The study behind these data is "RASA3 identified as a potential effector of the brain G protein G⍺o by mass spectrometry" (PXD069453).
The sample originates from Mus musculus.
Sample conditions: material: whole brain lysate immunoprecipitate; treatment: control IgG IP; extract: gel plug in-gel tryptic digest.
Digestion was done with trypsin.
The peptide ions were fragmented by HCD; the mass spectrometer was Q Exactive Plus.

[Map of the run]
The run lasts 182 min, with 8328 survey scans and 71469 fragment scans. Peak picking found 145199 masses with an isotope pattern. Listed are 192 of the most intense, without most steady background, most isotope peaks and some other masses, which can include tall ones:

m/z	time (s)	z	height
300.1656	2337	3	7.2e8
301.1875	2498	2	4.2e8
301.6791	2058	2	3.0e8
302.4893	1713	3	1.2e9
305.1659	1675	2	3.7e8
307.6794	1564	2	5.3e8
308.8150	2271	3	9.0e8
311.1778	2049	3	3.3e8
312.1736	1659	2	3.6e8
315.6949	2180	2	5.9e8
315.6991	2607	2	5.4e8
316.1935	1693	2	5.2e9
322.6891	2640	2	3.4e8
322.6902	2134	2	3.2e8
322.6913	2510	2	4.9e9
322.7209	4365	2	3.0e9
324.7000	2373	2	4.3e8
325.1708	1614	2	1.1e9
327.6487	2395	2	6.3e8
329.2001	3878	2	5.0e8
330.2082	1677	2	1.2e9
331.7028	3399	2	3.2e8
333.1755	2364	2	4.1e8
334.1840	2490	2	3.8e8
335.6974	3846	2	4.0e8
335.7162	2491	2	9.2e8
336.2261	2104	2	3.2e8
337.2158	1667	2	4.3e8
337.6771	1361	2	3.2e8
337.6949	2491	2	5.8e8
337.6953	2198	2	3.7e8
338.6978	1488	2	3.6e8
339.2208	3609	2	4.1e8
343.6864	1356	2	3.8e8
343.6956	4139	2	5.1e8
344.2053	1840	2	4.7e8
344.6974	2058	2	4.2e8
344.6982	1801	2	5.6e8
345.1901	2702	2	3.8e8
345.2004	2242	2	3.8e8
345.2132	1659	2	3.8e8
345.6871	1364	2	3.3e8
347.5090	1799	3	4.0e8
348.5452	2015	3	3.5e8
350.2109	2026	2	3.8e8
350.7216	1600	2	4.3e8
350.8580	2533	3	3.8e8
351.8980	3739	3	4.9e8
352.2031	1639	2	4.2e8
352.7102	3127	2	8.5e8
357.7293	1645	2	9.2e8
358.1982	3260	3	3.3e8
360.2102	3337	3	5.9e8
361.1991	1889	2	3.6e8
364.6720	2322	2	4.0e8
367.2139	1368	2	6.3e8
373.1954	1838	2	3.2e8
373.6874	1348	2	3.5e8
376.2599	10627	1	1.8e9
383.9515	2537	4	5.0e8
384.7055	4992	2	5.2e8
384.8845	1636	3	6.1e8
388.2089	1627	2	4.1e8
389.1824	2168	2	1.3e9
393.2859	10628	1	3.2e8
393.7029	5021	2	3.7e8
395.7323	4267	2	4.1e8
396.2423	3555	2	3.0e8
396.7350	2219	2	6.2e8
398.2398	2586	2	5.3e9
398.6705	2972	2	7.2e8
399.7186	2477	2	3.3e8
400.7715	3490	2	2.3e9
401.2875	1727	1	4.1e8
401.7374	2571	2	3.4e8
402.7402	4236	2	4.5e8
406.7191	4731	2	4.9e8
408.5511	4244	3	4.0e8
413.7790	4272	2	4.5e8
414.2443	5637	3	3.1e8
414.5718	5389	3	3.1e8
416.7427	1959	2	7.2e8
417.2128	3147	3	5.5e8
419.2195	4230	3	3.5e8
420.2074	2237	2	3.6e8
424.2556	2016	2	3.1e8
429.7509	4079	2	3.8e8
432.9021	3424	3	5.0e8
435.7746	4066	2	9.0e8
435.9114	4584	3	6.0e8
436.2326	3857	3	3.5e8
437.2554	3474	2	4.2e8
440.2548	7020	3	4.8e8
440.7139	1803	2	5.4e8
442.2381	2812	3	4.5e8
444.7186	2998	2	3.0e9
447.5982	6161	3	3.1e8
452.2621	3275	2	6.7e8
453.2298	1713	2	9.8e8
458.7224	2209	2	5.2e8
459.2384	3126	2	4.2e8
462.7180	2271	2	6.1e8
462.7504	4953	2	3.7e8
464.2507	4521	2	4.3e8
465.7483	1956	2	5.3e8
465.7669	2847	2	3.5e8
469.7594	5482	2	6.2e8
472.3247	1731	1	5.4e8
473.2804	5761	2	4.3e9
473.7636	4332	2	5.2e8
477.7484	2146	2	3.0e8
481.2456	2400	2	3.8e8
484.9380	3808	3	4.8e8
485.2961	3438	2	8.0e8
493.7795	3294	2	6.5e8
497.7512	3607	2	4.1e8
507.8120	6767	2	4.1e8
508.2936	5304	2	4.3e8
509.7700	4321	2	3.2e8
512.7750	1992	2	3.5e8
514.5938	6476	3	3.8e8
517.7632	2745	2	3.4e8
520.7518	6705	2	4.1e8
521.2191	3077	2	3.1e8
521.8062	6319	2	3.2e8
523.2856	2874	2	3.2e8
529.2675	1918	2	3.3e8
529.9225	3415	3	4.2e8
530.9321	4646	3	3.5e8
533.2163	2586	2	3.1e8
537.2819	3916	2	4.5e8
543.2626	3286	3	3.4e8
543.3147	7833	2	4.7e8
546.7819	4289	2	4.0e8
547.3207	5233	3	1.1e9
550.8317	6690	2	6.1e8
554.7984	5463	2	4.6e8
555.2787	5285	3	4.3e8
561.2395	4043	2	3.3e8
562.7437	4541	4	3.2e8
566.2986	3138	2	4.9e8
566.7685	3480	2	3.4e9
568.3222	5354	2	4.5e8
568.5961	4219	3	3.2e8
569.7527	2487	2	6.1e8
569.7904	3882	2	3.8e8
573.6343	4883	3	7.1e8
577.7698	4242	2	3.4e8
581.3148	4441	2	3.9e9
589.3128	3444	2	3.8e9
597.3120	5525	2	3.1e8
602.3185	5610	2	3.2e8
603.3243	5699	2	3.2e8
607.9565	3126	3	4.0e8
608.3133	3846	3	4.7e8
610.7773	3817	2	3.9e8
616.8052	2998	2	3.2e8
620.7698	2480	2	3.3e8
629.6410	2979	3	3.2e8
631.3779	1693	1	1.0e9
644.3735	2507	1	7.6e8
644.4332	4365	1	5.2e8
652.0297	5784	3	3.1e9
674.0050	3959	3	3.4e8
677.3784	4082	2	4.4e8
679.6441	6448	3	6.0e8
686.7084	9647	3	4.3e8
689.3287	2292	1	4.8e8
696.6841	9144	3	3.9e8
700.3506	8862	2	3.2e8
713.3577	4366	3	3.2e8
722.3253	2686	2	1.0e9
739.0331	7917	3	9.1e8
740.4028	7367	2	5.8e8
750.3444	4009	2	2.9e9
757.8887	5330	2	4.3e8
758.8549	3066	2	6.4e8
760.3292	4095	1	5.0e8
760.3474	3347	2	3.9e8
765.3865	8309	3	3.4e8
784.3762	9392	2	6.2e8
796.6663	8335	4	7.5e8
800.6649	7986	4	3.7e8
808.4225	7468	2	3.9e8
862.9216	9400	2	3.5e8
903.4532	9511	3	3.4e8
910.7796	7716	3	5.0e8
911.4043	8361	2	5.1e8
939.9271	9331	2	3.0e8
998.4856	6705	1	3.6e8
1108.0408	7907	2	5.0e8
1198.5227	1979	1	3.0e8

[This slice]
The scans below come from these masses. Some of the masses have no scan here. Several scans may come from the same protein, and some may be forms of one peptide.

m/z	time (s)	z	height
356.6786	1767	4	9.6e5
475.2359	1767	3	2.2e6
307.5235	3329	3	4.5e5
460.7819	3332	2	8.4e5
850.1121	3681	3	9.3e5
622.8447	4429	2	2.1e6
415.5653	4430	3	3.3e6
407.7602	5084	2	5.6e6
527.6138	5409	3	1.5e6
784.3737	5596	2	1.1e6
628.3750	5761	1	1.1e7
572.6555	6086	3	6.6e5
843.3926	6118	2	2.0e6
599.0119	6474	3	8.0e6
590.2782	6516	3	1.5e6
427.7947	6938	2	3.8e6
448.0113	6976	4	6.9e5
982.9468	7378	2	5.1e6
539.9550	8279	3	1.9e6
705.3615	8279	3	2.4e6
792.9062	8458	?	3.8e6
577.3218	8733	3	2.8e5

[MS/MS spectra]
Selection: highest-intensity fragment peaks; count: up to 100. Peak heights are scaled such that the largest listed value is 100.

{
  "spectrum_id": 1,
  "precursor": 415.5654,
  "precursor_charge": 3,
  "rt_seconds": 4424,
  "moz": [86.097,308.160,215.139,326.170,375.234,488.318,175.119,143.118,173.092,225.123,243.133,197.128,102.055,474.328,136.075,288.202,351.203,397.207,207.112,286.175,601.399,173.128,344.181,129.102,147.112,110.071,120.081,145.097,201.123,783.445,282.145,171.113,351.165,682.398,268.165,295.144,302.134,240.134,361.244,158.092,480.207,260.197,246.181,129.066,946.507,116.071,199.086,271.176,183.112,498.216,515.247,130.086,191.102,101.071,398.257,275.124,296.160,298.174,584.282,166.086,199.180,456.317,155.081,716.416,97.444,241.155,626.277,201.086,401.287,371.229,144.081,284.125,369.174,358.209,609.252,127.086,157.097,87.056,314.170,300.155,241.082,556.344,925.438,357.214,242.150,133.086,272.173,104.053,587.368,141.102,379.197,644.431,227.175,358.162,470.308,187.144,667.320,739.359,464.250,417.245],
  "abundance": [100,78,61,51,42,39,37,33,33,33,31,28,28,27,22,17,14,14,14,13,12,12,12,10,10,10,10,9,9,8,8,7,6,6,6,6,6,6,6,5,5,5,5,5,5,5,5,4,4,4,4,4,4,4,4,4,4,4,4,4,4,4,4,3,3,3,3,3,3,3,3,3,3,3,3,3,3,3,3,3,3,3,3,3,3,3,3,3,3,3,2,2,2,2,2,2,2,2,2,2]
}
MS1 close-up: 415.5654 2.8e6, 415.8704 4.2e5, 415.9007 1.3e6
ID: EKEEQLLSLR
P(correct): 99%
Next best: none
Source protein: Leucine zipper putative tumor suppressor 3 (Lzts3, A2AHG0)
Annotated peaks: [(86.097, "L/I immonium"), (101.071, "Q immonium"), (102.055, "a1"), (158.092, "y1-NH3"), (175.119, "y1"), (240.134, "b2-H2O"), (271.176, "y2-NH3"), (288.202, "y2"), (358.209, "y3-NH3"), (369.174, "b3-H2O"), (375.234, "y3"), (470.308, "y4-H2O"), (488.318, "y4"), (498.216, "b4-H2O"), (515.247, "int KEEQ"), (601.399, "y5"), (626.277, "b5-H2O"), (739.359, "b6-H2O")]

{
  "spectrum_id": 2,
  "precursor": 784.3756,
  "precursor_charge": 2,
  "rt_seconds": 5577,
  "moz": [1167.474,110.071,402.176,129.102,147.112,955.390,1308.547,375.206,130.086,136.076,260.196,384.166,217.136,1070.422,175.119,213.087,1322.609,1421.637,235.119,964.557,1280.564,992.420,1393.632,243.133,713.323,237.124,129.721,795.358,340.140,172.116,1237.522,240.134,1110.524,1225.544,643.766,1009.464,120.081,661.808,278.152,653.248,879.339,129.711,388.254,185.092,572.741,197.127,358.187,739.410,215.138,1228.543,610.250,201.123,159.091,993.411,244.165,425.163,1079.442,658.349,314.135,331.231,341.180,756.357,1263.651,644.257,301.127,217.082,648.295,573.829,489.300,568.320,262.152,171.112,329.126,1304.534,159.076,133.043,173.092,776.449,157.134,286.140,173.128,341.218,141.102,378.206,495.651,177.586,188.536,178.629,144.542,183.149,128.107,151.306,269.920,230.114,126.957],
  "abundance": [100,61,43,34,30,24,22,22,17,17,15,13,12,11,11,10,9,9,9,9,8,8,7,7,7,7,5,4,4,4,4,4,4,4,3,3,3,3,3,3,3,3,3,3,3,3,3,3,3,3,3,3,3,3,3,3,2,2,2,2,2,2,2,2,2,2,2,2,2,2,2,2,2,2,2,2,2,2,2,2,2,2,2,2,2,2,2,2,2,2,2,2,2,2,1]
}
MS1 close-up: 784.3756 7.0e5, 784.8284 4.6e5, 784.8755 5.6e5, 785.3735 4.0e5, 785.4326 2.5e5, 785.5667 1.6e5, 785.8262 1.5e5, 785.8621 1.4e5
ID: C[+39.9949]YDRDVSLSTGAIK
P(correct): 70%
Next best: another sequence or form (30%)
Source protein: Protein cordon-bleu (Cobl, Q5NBX1), if the peptide is right
Annotated peaks: [(129.102, "y1-H2O"), (130.086, "y1-NH3"), (136.076, "Y immonium"), (147.112, "y1"), (230.114, "int TGA"), (260.196, "y2"), (331.231, "y3"), (388.254, "y4"), (489.300, "y5"), (573.829, "y11++"), (610.250, "b11-H2O++"), (776.449, "y8"), (879.339, "b7"), (992.420, "b8"), (1079.442, "b9"), (1237.522, "b11"), (1308.547, "b12"), (1393.632, "a13"), (1421.637, "b13")]

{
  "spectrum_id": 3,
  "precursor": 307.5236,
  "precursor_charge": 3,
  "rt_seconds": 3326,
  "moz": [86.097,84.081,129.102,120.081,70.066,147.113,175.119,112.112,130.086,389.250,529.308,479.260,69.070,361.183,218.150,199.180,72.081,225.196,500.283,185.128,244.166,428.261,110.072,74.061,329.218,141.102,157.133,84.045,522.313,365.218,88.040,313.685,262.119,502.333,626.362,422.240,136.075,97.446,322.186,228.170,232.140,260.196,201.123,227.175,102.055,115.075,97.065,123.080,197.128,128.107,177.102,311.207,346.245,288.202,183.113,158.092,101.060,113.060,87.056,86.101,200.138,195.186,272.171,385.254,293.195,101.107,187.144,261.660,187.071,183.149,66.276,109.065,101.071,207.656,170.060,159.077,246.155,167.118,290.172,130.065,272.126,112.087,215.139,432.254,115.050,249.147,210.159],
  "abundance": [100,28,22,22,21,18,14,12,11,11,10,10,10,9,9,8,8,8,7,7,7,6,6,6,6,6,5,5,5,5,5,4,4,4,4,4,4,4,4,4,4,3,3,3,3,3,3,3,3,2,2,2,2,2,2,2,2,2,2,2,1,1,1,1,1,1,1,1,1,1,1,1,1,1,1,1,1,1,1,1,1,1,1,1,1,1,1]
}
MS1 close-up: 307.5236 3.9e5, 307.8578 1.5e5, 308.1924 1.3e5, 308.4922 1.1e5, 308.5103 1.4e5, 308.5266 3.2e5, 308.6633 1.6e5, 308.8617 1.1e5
ID: KVTIGGFAK
P(correct): 99%
Next best: none
Source protein: Tripartite motif-containing protein 46 (Trim46, Q7TNM2)
Annotated peaks: [(72.081, "V immonium"), (74.061, "y1++"), (84.081, "K-NH3 immonium"), (86.097, "L/I immonium"), (87.056, "int GG-CO"), (101.107, "a1"), (115.050, "int GG"), (120.081, "F immonium"), (129.102, "y1-H2O"), (130.086, "y1-NH3"), (147.113, "y1"), (183.113, "y3++"), (187.144, "int TI-CO"), (197.128, "int TI-H2O"), (200.138, "y2-H2O"), (201.123, "y2-NH3"), (210.159, "b2-H2O"), (215.139, "int TI"), (218.150, "y2"), (228.170, "b2"), (262.119, "int GGF"), (311.207, "b3-H2O"), (329.218, "b3"), (365.218, "y3"), (422.240, "y4"), (479.260, "y5")]

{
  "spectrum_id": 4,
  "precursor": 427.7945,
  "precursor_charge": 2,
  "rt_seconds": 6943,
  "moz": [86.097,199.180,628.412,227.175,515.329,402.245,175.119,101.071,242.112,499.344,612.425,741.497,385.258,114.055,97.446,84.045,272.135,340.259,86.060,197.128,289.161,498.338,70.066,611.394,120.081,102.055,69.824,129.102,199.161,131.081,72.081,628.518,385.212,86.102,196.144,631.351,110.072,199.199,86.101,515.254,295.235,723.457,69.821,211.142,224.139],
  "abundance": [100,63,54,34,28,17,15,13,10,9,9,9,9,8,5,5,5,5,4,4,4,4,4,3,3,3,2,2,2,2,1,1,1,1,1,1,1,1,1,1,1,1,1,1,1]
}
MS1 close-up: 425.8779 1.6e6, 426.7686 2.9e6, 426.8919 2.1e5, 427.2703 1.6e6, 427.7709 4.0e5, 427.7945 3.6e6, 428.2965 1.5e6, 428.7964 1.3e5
ID: LLLLLNR
P(correct): 95%
Next best: none
Source protein: NCK-interacting protein with SH3 domain (Nckipsd, Q9ESJ4) (or a close relative)
Annotated peaks: [(86.097, "L/I immonium"), (175.119, "y1"), (199.180, "a2"), (227.175, "b2"), (272.135, "y2-NH3"), (289.161, "y2"), (340.259, "b3"), (402.245, "y3"), (515.329, "y4"), (628.412, "y5"), (741.497, "y6")]

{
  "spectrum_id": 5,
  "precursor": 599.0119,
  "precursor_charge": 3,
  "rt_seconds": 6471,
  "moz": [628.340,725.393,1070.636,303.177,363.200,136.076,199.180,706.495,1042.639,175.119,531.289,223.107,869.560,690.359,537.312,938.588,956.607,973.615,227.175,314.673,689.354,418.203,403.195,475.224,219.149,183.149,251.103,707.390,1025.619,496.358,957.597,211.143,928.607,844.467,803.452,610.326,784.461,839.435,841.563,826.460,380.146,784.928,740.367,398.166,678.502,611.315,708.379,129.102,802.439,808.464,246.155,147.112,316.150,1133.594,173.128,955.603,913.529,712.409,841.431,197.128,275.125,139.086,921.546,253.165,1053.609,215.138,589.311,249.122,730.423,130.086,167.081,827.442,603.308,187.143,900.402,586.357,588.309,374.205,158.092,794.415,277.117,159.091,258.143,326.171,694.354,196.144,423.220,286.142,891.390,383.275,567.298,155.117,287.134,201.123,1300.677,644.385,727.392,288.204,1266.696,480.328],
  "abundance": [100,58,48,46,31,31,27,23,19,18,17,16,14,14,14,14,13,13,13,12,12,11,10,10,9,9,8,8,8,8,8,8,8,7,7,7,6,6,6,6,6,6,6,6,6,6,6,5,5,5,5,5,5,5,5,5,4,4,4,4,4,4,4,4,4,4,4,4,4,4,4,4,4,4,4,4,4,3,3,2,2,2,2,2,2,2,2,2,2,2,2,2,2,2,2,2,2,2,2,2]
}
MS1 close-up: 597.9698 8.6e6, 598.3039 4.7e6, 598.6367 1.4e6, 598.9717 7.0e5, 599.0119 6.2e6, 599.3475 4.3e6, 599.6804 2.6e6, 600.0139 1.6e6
ID: none found

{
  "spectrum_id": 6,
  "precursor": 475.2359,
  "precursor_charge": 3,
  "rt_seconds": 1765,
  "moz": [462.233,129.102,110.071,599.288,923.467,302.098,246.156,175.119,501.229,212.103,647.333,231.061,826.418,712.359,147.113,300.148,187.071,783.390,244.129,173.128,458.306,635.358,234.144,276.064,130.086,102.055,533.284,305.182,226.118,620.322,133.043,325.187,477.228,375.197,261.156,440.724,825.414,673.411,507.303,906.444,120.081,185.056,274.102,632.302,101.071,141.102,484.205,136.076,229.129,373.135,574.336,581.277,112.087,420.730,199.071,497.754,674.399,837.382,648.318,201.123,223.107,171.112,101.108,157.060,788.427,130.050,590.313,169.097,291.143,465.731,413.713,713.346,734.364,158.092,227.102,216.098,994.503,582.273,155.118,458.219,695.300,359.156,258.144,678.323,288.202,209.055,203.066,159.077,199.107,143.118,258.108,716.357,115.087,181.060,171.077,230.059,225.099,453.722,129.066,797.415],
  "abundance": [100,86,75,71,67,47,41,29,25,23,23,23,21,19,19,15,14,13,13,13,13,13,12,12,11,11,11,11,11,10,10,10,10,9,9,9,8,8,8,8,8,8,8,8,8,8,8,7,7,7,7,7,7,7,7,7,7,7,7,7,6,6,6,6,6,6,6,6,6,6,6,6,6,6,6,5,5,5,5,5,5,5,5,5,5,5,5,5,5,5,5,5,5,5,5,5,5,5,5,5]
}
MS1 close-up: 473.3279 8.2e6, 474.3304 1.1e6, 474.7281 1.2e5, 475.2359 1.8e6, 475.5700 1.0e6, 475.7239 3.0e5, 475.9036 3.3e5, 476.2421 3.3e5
ID: KDDAAPNLHSEAR
P(correct): 99%
Next best: none
Source protein: Protein cordon-bleu (Cobl, Q5NBX1)
Annotated peaks: [(101.108, "a1"), (102.055, "E immonium"), (110.071, "H immonium"), (112.087, "R-NH3 immonium"), (141.102, "int AP-CO"), (158.092, "y1-NH3"), (159.077, "int DA-CO"), (169.097, "int AP"), (171.077, "b3-H2O++"), (175.119, "y1"), (187.071, "int DA"), (203.066, "int DD-CO"), (212.103, "int PN"), (223.107, "y4-NH3++"), (225.099, "int HS"), (226.118, "b2-H2O"), (227.102, "b2-NH3"), (229.129, "y2-NH3"), (231.061, "int DD"), (244.129, "b2"), (246.156, "y2"), (258.108, "int DAA"), (291.143, "y5-H2O++"), (300.148, "y5++"), (302.098, "int DDA"), (325.187, "int PNL"), (359.156, "b3"), (373.135, "int DDAA"), (375.197, "y3"), (413.713, "y7++"), (453.722, "y8-NH3++"), (462.233, "y4"), (484.205, "b5-NH3"), (497.754, "y9++"), (501.229, "b5"), (581.277, "y5-H2O"), (599.288, "y5"), (678.323, "int PNLHSE"), (695.300, "b7-NH3"), (797.415, "a8"), (825.414, "b8"), (826.418, "y7"), (906.444, "y8-NH3"), (923.467, "y8"), (994.503, "y9")]

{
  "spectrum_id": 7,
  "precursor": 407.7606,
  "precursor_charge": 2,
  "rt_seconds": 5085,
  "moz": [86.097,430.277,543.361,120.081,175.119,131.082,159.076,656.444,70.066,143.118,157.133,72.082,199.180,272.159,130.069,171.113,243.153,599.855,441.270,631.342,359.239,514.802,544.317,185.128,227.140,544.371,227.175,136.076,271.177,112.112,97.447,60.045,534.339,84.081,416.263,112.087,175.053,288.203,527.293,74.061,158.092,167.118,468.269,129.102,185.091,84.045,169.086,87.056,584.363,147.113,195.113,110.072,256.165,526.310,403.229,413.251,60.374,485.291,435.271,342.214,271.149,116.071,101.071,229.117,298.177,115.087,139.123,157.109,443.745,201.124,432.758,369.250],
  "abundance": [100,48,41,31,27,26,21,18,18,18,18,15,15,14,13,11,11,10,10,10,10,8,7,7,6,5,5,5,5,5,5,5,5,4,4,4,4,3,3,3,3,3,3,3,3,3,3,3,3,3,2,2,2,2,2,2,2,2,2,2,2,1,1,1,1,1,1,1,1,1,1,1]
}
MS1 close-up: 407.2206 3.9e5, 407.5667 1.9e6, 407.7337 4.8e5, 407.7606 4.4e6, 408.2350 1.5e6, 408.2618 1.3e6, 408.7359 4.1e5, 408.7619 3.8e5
ID: SALLAAIR
P(correct): 99%
Next best: none
Source protein: Protein cordon-bleu (Cobl, Q5NBX1)
Annotated peaks: [(60.045, "a1"), (86.097, "L/I immonium"), (112.087, "R-NH3 immonium"), (131.082, "a2"), (157.109, "y1-H2O"), (157.133, "int AL-CO"), (158.092, "y1-NH3"), (159.076, "b2"), (175.119, "y1"), (185.128, "int AL"), (199.180, "int LL-CO"), (227.175, "int LL"), (256.165, "int LAA"), (271.177, "y2-NH3"), (272.159, "b3"), (288.203, "y2"), (342.214, "y3-NH3"), (359.239, "y3"), (369.250, "int ALLA"), (413.251, "y4-NH3"), (430.277, "y4"), (543.361, "y5"), (656.444, "y6")]

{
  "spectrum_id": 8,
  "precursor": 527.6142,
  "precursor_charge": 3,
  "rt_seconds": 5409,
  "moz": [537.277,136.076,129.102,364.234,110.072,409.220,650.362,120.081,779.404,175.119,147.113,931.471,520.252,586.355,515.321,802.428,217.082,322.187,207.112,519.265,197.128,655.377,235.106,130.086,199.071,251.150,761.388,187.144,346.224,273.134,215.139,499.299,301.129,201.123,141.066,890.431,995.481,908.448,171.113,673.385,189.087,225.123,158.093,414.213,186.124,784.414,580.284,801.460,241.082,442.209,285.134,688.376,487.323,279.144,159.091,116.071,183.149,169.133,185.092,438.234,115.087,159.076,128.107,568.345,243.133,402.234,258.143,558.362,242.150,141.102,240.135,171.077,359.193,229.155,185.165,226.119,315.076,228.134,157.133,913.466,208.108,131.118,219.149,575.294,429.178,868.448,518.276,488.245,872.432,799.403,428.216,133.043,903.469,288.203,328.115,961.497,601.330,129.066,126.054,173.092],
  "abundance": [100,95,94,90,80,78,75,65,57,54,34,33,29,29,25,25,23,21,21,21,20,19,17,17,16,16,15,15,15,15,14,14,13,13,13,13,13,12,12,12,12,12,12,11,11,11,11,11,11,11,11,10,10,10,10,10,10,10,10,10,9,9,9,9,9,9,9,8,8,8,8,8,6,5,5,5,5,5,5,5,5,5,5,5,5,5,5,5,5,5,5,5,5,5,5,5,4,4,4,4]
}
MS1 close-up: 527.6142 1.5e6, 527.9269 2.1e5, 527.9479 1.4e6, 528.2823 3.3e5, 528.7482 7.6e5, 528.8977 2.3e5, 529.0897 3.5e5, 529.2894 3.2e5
ID: KVSSLASEELQSFR
P(correct): 99%
Next best: none
Source protein: Protein cordon-bleu (Cobl, Q5NBX1)
Annotated peaks: [(120.081, "F immonium"), (141.066, "int AS-H2O"), (158.093, "y1-NH3"), (159.076, "int AS"), (175.119, "y1"), (189.087, "int SE-CO"), (199.071, "int SE-H2O"), (201.123, "int SL"), (207.112, "int SF-CO"), (215.139, "int EL-CO"), (217.082, "int SE"), (225.123, "int EL-H2O"), (235.106, "int SF"), (242.150, "int LQ"), (243.133, "int EL"), (322.187, "y2"), (359.193, "int SSLA"), (402.234, "b4"), (409.220, "y3"), (487.323, "a5"), (515.321, "b5"), (519.265, "y4-H2O"), (520.252, "y4-NH3"), (537.277, "y4"), (558.362, "a6"), (568.345, "b6-H2O"), (586.355, "b6"), (650.362, "y5"), (655.377, "b7-H2O"), (673.385, "b7"), (761.388, "y6-H2O"), (779.404, "y6"), (784.414, "b8-H2O"), (802.428, "b8"), (890.431, "y7-H2O"), (908.448, "y7"), (913.466, "b9-H2O"), (931.471, "b9"), (995.481, "y8")]

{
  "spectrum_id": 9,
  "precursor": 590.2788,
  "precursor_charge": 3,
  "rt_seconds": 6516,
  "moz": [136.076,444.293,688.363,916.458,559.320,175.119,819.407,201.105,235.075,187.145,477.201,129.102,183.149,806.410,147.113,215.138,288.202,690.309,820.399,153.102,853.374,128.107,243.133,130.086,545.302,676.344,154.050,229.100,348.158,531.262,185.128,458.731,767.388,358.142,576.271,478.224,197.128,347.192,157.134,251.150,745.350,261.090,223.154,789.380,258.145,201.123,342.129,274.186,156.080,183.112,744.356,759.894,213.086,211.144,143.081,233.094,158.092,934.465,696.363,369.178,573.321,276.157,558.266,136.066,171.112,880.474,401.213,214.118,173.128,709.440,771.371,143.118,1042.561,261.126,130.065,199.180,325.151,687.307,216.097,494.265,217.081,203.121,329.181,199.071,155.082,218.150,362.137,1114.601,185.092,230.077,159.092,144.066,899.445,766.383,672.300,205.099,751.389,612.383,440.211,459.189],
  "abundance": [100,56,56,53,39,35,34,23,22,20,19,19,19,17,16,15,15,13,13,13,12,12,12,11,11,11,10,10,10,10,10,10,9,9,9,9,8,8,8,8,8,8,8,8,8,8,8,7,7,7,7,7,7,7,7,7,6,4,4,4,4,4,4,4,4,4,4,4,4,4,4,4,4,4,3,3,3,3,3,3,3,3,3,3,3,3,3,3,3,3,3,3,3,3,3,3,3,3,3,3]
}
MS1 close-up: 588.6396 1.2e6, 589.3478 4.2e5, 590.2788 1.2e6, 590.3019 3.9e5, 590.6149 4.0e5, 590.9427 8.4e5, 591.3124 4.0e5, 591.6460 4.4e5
ID: SM[+15.9949]LEVNYPMEN[+0.9840]GIVR
P(correct): 99%
Next best: none
Source protein: Actin-related protein 2 (Actr2, P61161)
Annotated peaks: [(136.076, "Y immonium"), (143.118, "int GI-CO"), (158.092, "y1-NH3"), (171.112, "int GI"), (175.119, "y1"), (201.105, "int PM-CO"), (214.118, "int VN"), (215.138, "int LE-CO"), (229.100, "int PM"), (233.094, "int ME-CO"), (235.075, "b2"), (243.133, "int LE"), (261.090, "int ME"), (261.126, "int M[+15.9949]L"), (274.186, "y2"), (348.158, "b3"), (358.142, "int PME"), (444.293, "y4"), (458.731, "y8++"), (459.189, "b4-H2O"), (477.201, "b4"), (531.262, "y9-H2O++"), (559.320, "y5"), (576.271, "b5"), (672.300, "b6-H2O"), (688.363, "y6"), (690.309, "b6"), (789.380, "b7-CH4SO"), (819.407, "y7"), (853.374, "b7"), (916.458, "y8")]

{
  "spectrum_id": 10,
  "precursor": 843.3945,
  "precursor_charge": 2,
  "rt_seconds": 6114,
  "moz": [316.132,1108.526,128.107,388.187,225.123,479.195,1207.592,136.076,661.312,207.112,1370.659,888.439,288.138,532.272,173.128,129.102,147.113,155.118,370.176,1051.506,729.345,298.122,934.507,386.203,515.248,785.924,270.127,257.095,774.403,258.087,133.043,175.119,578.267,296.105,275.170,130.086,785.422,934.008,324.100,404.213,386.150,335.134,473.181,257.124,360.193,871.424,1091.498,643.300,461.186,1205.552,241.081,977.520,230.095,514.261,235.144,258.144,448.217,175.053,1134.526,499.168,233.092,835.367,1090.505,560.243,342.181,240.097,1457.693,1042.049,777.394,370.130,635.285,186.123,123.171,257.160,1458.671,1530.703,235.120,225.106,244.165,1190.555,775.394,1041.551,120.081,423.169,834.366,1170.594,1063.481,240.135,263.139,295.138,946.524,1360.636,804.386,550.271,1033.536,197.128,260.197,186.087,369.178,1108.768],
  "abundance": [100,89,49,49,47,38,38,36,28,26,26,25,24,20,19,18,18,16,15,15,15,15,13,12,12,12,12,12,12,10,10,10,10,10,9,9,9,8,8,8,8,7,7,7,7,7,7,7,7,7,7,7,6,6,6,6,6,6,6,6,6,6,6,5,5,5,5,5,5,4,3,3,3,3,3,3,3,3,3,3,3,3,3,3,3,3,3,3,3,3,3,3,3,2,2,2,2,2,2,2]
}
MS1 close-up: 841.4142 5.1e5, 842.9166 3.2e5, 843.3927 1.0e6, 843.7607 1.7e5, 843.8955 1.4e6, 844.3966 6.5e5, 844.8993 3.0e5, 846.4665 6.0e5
ID: [+42.0106]-LC[+57.0215]YVGYNIEQEQK
P(correct): 90%
Next best: none
Source protein: Actin-related protein 2 (Actr2, P61161)
Annotated peaks: [(128.107, "a1"), (129.102, "y1-H2O"), (130.086, "y1-NH3"), (133.043, "C(cam) immonium"), (136.076, "Y immonium"), (147.113, "y1"), (235.144, "int YV-CO"), (257.160, "y2-H2O"), (258.144, "y2-NH3"), (263.139, "int YV"), (275.170, "y2"), (288.138, "a2"), (296.105, "int C[+57.0215]Y-CO"), (298.122, "b2-H2O"), (316.132, "b2"), (324.100, "int C[+57.0215]Y"), (335.134, "int GYN"), (386.203, "y3-H2O"), (404.213, "y3"), (423.169, "int C[+57.0215]YV"), (448.217, "int GYNI"), (461.186, "b3-H2O"), (479.195, "b3"), (514.261, "y4-H2O"), (515.248, "y4-NH3"), (532.272, "y4"), (550.271, "a4"), (578.267, "b4"), (635.285, "b5"), (643.300, "y5-H2O"), (661.312, "y5"), (774.403, "y6"), (888.439, "y7"), (1051.506, "y8"), (1090.505, "y9-H2O"), (1091.498, "y9-NH3"), (1108.526, "y9"), (1207.592, "y10"), (1370.659, "y11")]

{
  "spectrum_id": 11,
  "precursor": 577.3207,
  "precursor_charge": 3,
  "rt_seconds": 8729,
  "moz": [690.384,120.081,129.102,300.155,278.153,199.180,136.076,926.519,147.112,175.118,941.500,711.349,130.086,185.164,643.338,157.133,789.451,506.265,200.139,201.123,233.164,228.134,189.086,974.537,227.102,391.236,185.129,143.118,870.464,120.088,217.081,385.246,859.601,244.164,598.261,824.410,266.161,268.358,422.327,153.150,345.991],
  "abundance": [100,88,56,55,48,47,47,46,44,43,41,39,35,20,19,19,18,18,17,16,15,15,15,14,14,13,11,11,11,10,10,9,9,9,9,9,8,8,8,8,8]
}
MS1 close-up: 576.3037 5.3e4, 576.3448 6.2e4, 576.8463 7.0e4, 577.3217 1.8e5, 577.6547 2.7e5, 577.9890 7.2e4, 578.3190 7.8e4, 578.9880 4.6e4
ID: KHMVFLGGAVLADIMK
P(correct): 99%
Next best: none
Source protein: Actin-related protein 2 (Actr2, P61161)
Annotated peaks: [(120.081, "F immonium"), (129.102, "y1-H2O"), (130.086, "y1-NH3"), (147.112, "y1"), (157.133, "int LA-CO"), (185.129, "int LA"), (228.134, "int LGG"), (266.161, "b2"), (278.153, "y2"), (300.155, "int LAD"), (391.236, "y3"), (506.265, "y4"), (643.338, "b5"), (690.384, "y6"), (789.451, "y7"), (870.464, "b8"), (941.500, "b9"), (974.537, "y10")]

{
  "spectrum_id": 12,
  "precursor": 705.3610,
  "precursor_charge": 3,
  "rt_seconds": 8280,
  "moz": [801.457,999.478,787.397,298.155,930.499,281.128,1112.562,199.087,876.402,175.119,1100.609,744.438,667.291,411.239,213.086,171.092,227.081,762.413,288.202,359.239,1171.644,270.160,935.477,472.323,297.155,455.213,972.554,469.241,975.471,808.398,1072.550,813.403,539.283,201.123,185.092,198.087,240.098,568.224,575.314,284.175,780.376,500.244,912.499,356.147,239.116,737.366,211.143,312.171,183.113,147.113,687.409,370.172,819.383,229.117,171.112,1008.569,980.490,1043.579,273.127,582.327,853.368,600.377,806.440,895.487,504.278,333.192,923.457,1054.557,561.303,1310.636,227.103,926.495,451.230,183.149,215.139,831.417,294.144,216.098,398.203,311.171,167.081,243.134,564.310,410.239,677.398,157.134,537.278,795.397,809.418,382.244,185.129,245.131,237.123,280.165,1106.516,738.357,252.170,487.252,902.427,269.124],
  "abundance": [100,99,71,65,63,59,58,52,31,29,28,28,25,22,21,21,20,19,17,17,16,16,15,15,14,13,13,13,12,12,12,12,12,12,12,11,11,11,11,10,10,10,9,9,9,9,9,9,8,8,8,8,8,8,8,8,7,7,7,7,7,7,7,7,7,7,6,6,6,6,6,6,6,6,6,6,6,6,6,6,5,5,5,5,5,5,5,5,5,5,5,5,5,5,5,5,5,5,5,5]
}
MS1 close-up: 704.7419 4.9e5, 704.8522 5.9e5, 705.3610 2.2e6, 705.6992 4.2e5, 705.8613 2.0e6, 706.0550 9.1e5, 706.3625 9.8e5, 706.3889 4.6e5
ID: [+26.0157]-VGNIEIKDLMVGDEASELR
P(correct): 40%
Next best: another sequence or form (60%)
Source protein: Actin-related protein 2 (Actr2, P61161), if the peptide is right
Annotated peaks: [(175.119, "y1"), (183.113, "b2"), (288.202, "y2"), (297.155, "b3"), (382.244, "a4"), (410.239, "b4"), (487.252, "y4-NH3"), (504.278, "y4"), (539.283, "b5"), (561.303, "b10-H2O++"), (575.314, "y5"), (819.383, "y7"), (876.402, "y8"), (895.487, "b8"), (975.471, "y9"), (1008.569, "b9"), (1106.516, "y10")]

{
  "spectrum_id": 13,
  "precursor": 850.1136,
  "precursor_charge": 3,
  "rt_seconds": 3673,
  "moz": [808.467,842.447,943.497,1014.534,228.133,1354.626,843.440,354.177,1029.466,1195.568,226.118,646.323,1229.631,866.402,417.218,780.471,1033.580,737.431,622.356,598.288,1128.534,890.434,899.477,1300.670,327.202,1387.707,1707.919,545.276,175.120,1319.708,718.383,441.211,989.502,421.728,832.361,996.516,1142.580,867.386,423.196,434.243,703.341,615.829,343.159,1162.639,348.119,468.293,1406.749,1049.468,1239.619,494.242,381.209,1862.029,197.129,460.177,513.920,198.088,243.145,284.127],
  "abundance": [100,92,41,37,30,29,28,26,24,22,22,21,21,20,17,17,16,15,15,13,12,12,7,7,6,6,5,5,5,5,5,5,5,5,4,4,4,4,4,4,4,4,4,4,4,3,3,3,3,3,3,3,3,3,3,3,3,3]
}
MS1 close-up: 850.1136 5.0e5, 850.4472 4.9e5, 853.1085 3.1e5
ID: none found

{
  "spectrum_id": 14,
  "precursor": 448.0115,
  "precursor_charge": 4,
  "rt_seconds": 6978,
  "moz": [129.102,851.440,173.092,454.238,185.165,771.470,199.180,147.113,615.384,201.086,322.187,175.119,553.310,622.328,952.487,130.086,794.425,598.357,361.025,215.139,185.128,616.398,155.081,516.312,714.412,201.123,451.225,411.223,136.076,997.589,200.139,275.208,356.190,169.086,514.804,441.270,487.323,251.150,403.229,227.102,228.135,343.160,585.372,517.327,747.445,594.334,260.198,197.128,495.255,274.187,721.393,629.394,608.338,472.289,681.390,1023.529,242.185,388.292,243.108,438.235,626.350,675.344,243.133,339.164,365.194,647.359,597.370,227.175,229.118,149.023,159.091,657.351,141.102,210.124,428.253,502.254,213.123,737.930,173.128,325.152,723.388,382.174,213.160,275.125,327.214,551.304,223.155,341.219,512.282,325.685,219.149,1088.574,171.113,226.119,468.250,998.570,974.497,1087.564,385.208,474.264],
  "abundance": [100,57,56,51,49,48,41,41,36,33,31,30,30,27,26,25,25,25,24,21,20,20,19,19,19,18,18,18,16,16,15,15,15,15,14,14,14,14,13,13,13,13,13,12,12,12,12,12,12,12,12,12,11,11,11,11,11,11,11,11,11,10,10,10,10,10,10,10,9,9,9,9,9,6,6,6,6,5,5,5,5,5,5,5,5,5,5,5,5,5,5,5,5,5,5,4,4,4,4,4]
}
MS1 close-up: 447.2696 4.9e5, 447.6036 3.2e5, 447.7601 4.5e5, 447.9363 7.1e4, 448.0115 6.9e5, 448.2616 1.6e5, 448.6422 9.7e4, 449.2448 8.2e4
ID: AELINIHHLMVELKK as its M+1 isotope
P(correct): 99%
Next best: none
Source protein: Vacuolar protein sorting-associated protein 52 homolog (Vps52, Q8C754)
Annotated peaks: [(129.102, "y1-H2O"), (130.086, "y1-NH3"), (147.113, "y1"), (173.092, "a2"), (201.086, "b2"), (275.208, "y2"), (388.292, "y3"), (512.282, "b9-H2O++"), (517.327, "y4"), (616.398, "y5"), (681.390, "y11++"), (737.930, "y12++"), (747.445, "y6"), (997.589, "y8")]

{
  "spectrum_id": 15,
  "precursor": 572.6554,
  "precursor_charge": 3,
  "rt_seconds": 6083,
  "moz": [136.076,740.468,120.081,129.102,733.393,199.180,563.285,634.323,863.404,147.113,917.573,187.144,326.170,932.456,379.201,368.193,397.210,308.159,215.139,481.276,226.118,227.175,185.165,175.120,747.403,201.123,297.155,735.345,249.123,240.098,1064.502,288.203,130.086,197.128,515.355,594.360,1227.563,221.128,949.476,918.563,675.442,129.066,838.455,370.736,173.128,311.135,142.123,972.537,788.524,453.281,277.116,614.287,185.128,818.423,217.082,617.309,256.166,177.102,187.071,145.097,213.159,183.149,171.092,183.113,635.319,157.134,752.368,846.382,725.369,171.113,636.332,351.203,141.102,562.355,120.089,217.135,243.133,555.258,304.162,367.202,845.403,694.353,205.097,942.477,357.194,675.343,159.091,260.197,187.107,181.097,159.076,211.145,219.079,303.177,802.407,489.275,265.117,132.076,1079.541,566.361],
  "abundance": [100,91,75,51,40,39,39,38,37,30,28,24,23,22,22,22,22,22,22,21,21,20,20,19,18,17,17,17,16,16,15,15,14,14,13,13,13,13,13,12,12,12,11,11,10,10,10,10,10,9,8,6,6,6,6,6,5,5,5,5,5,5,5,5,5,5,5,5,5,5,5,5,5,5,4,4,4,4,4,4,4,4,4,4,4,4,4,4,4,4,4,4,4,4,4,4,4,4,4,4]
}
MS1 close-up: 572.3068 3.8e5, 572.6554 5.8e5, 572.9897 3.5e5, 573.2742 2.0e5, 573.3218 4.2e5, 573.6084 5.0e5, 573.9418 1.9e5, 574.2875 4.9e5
ID: KPMTNYQIPQAALLK
P(correct): 99%
Next best: none
Source protein: Vacuolar protein sorting-associated protein 52 homolog (Vps52, Q8C754)
Annotated peaks: [(129.102, "y1-H2O"), (130.086, "y1-NH3"), (136.076, "Y immonium"), (147.113, "y1"), (187.144, "y3++"), (256.166, "int AAL"), (260.197, "y2"), (297.155, "int PQA"), (357.194, "b3"), (368.193, "int PQAA"), (370.736, "y7++"), (481.276, "int PQAAL"), (515.355, "y5"), (555.258, "b5-NH3"), (594.360, "int PQAALL"), (735.345, "b6"), (740.468, "y7"), (845.403, "b7-H2O"), (846.382, "b7-NH3"), (863.404, "b7")]
Probably mixed in: LTFEYDSEPFGKER (3+, m/z 573.27): y1 175.120, b2 215.139, y2 304.162, y4 489.275, y8 949.476, y9 1064.502, y10 1227.563

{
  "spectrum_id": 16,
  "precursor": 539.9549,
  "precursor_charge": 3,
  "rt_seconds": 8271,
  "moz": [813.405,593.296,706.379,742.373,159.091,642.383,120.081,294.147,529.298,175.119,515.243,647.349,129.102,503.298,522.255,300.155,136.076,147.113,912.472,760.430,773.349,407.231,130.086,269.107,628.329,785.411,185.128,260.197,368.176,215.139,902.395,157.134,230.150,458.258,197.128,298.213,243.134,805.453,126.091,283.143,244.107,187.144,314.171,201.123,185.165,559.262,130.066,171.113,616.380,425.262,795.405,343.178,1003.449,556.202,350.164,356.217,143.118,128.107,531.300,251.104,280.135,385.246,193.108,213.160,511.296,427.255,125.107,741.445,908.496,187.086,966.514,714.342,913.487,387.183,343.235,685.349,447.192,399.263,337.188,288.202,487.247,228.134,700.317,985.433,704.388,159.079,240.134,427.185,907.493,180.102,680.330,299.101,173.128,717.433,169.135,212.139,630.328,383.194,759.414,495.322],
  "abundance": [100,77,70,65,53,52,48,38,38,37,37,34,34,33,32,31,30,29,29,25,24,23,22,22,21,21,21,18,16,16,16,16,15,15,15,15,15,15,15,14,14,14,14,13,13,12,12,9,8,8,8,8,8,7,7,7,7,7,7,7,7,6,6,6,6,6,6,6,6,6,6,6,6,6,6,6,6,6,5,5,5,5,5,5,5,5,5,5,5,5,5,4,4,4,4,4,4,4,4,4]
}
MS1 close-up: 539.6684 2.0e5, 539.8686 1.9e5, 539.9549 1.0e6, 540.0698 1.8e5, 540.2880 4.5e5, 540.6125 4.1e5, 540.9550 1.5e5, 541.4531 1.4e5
ID: HMVFLGGAVLADIM[+15.9949]K
P(correct): 99%
Next best: none
Source protein: Actin-related protein 2 (Actr2, P61161)
Annotated peaks: [(120.081, "F immonium"), (129.102, "y1-H2O"), (130.086, "y1-NH3"), (143.118, "int LG-CO"), (147.113, "y1"), (157.134, "int LA-CO"), (171.113, "int LG"), (185.128, "int LA"), (185.165, "int VL-CO"), (213.160, "int VL"), (228.134, "int LGG"), (230.150, "y2-CH4SO"), (269.107, "b2"), (294.147, "y2"), (300.155, "int LAD"), (343.178, "b6++"), (343.235, "y3-CH4SO"), (350.164, "b3-H2O"), (368.176, "b3"), (407.231, "y3"), (447.192, "int ADIM[+15.9949]"), (458.258, "y9-H2O++"), (487.247, "y10-NH3++"), (515.243, "b4"), (522.255, "y4"), (529.298, "y5-CH4SO"), (593.296, "y5"), (628.329, "b5"), (642.383, "y6-CH4SO"), (685.349, "b6"), (706.379, "y6"), (741.445, "y7-CH4SO"), (742.373, "b7"), (785.411, "a8"), (795.405, "b8-H2O"), (805.453, "y7"), (813.405, "b8"), (912.472, "b9")]

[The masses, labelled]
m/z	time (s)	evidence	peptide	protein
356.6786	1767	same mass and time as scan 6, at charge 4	KDDAAPNLHSEAR	Cobl
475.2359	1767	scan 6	KDDAAPNLHSEAR	Cobl
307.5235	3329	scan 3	KVTIGGFAK	Trim46
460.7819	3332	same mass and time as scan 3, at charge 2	KVTIGGFAK	Trim46
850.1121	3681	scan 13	unknown	-
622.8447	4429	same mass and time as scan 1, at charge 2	EKEEQLLSLR	Lzts3
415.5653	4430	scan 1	EKEEQLLSLR	Lzts3
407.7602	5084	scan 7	SALLAAIR	Cobl
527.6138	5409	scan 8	KVSSLASEELQSFR	Cobl
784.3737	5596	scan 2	C[+39.9949]YDRDVSLSTGAIK (uncertain)	Cobl, if the peptide is right
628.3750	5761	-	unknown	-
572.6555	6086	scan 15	KPMTNYQIPQAALLK	Vps52
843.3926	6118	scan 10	[+42.0106]-LC[+57.0215]YVGYNIEQEQK	Actr2
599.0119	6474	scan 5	unknown	-
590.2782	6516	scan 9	SM[+15.9949]LEVNYPMEN[+0.9840]GIVR	Actr2
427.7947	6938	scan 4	LLLLLNR	Nckipsd (or a close relative)
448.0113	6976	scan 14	AELINIHHLMVELKK as its M+1 isotope	Vps52
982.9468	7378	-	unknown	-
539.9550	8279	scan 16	HMVFLGGAVLADIM[+15.9949]K	Actr2
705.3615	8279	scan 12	[+26.0157]-VGNIEIKDLMVGDEASELR (only a guess)	Actr2, if the peptide is right
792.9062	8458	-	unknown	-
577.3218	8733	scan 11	KHMVFLGGAVLADIMK	Actr2

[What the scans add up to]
- Scans 6, 7 and 8: 3 peptides of Protein cordon-bleu (Cobl, Q5NBX1). These scans cover residues 987-999, 1227-1234 and 1244-1257 of its 1337 residues. Scan 2 may belong here too.
- Scans 9, 10, 11 and 16: 4 peptides of Actin-related protein 2 (Actr2, P61161). These scans cover residues 66-80, 220-232 and 351-366 of its 394 residues. Scan 12 may belong here too.
- Scans 14 and 15: 2 peptides of Vacuolar protein sorting-associated protein 52 homolog (Vps52, Q8C754). These scans cover residues 251-265 and 704-718 of its 723 residues.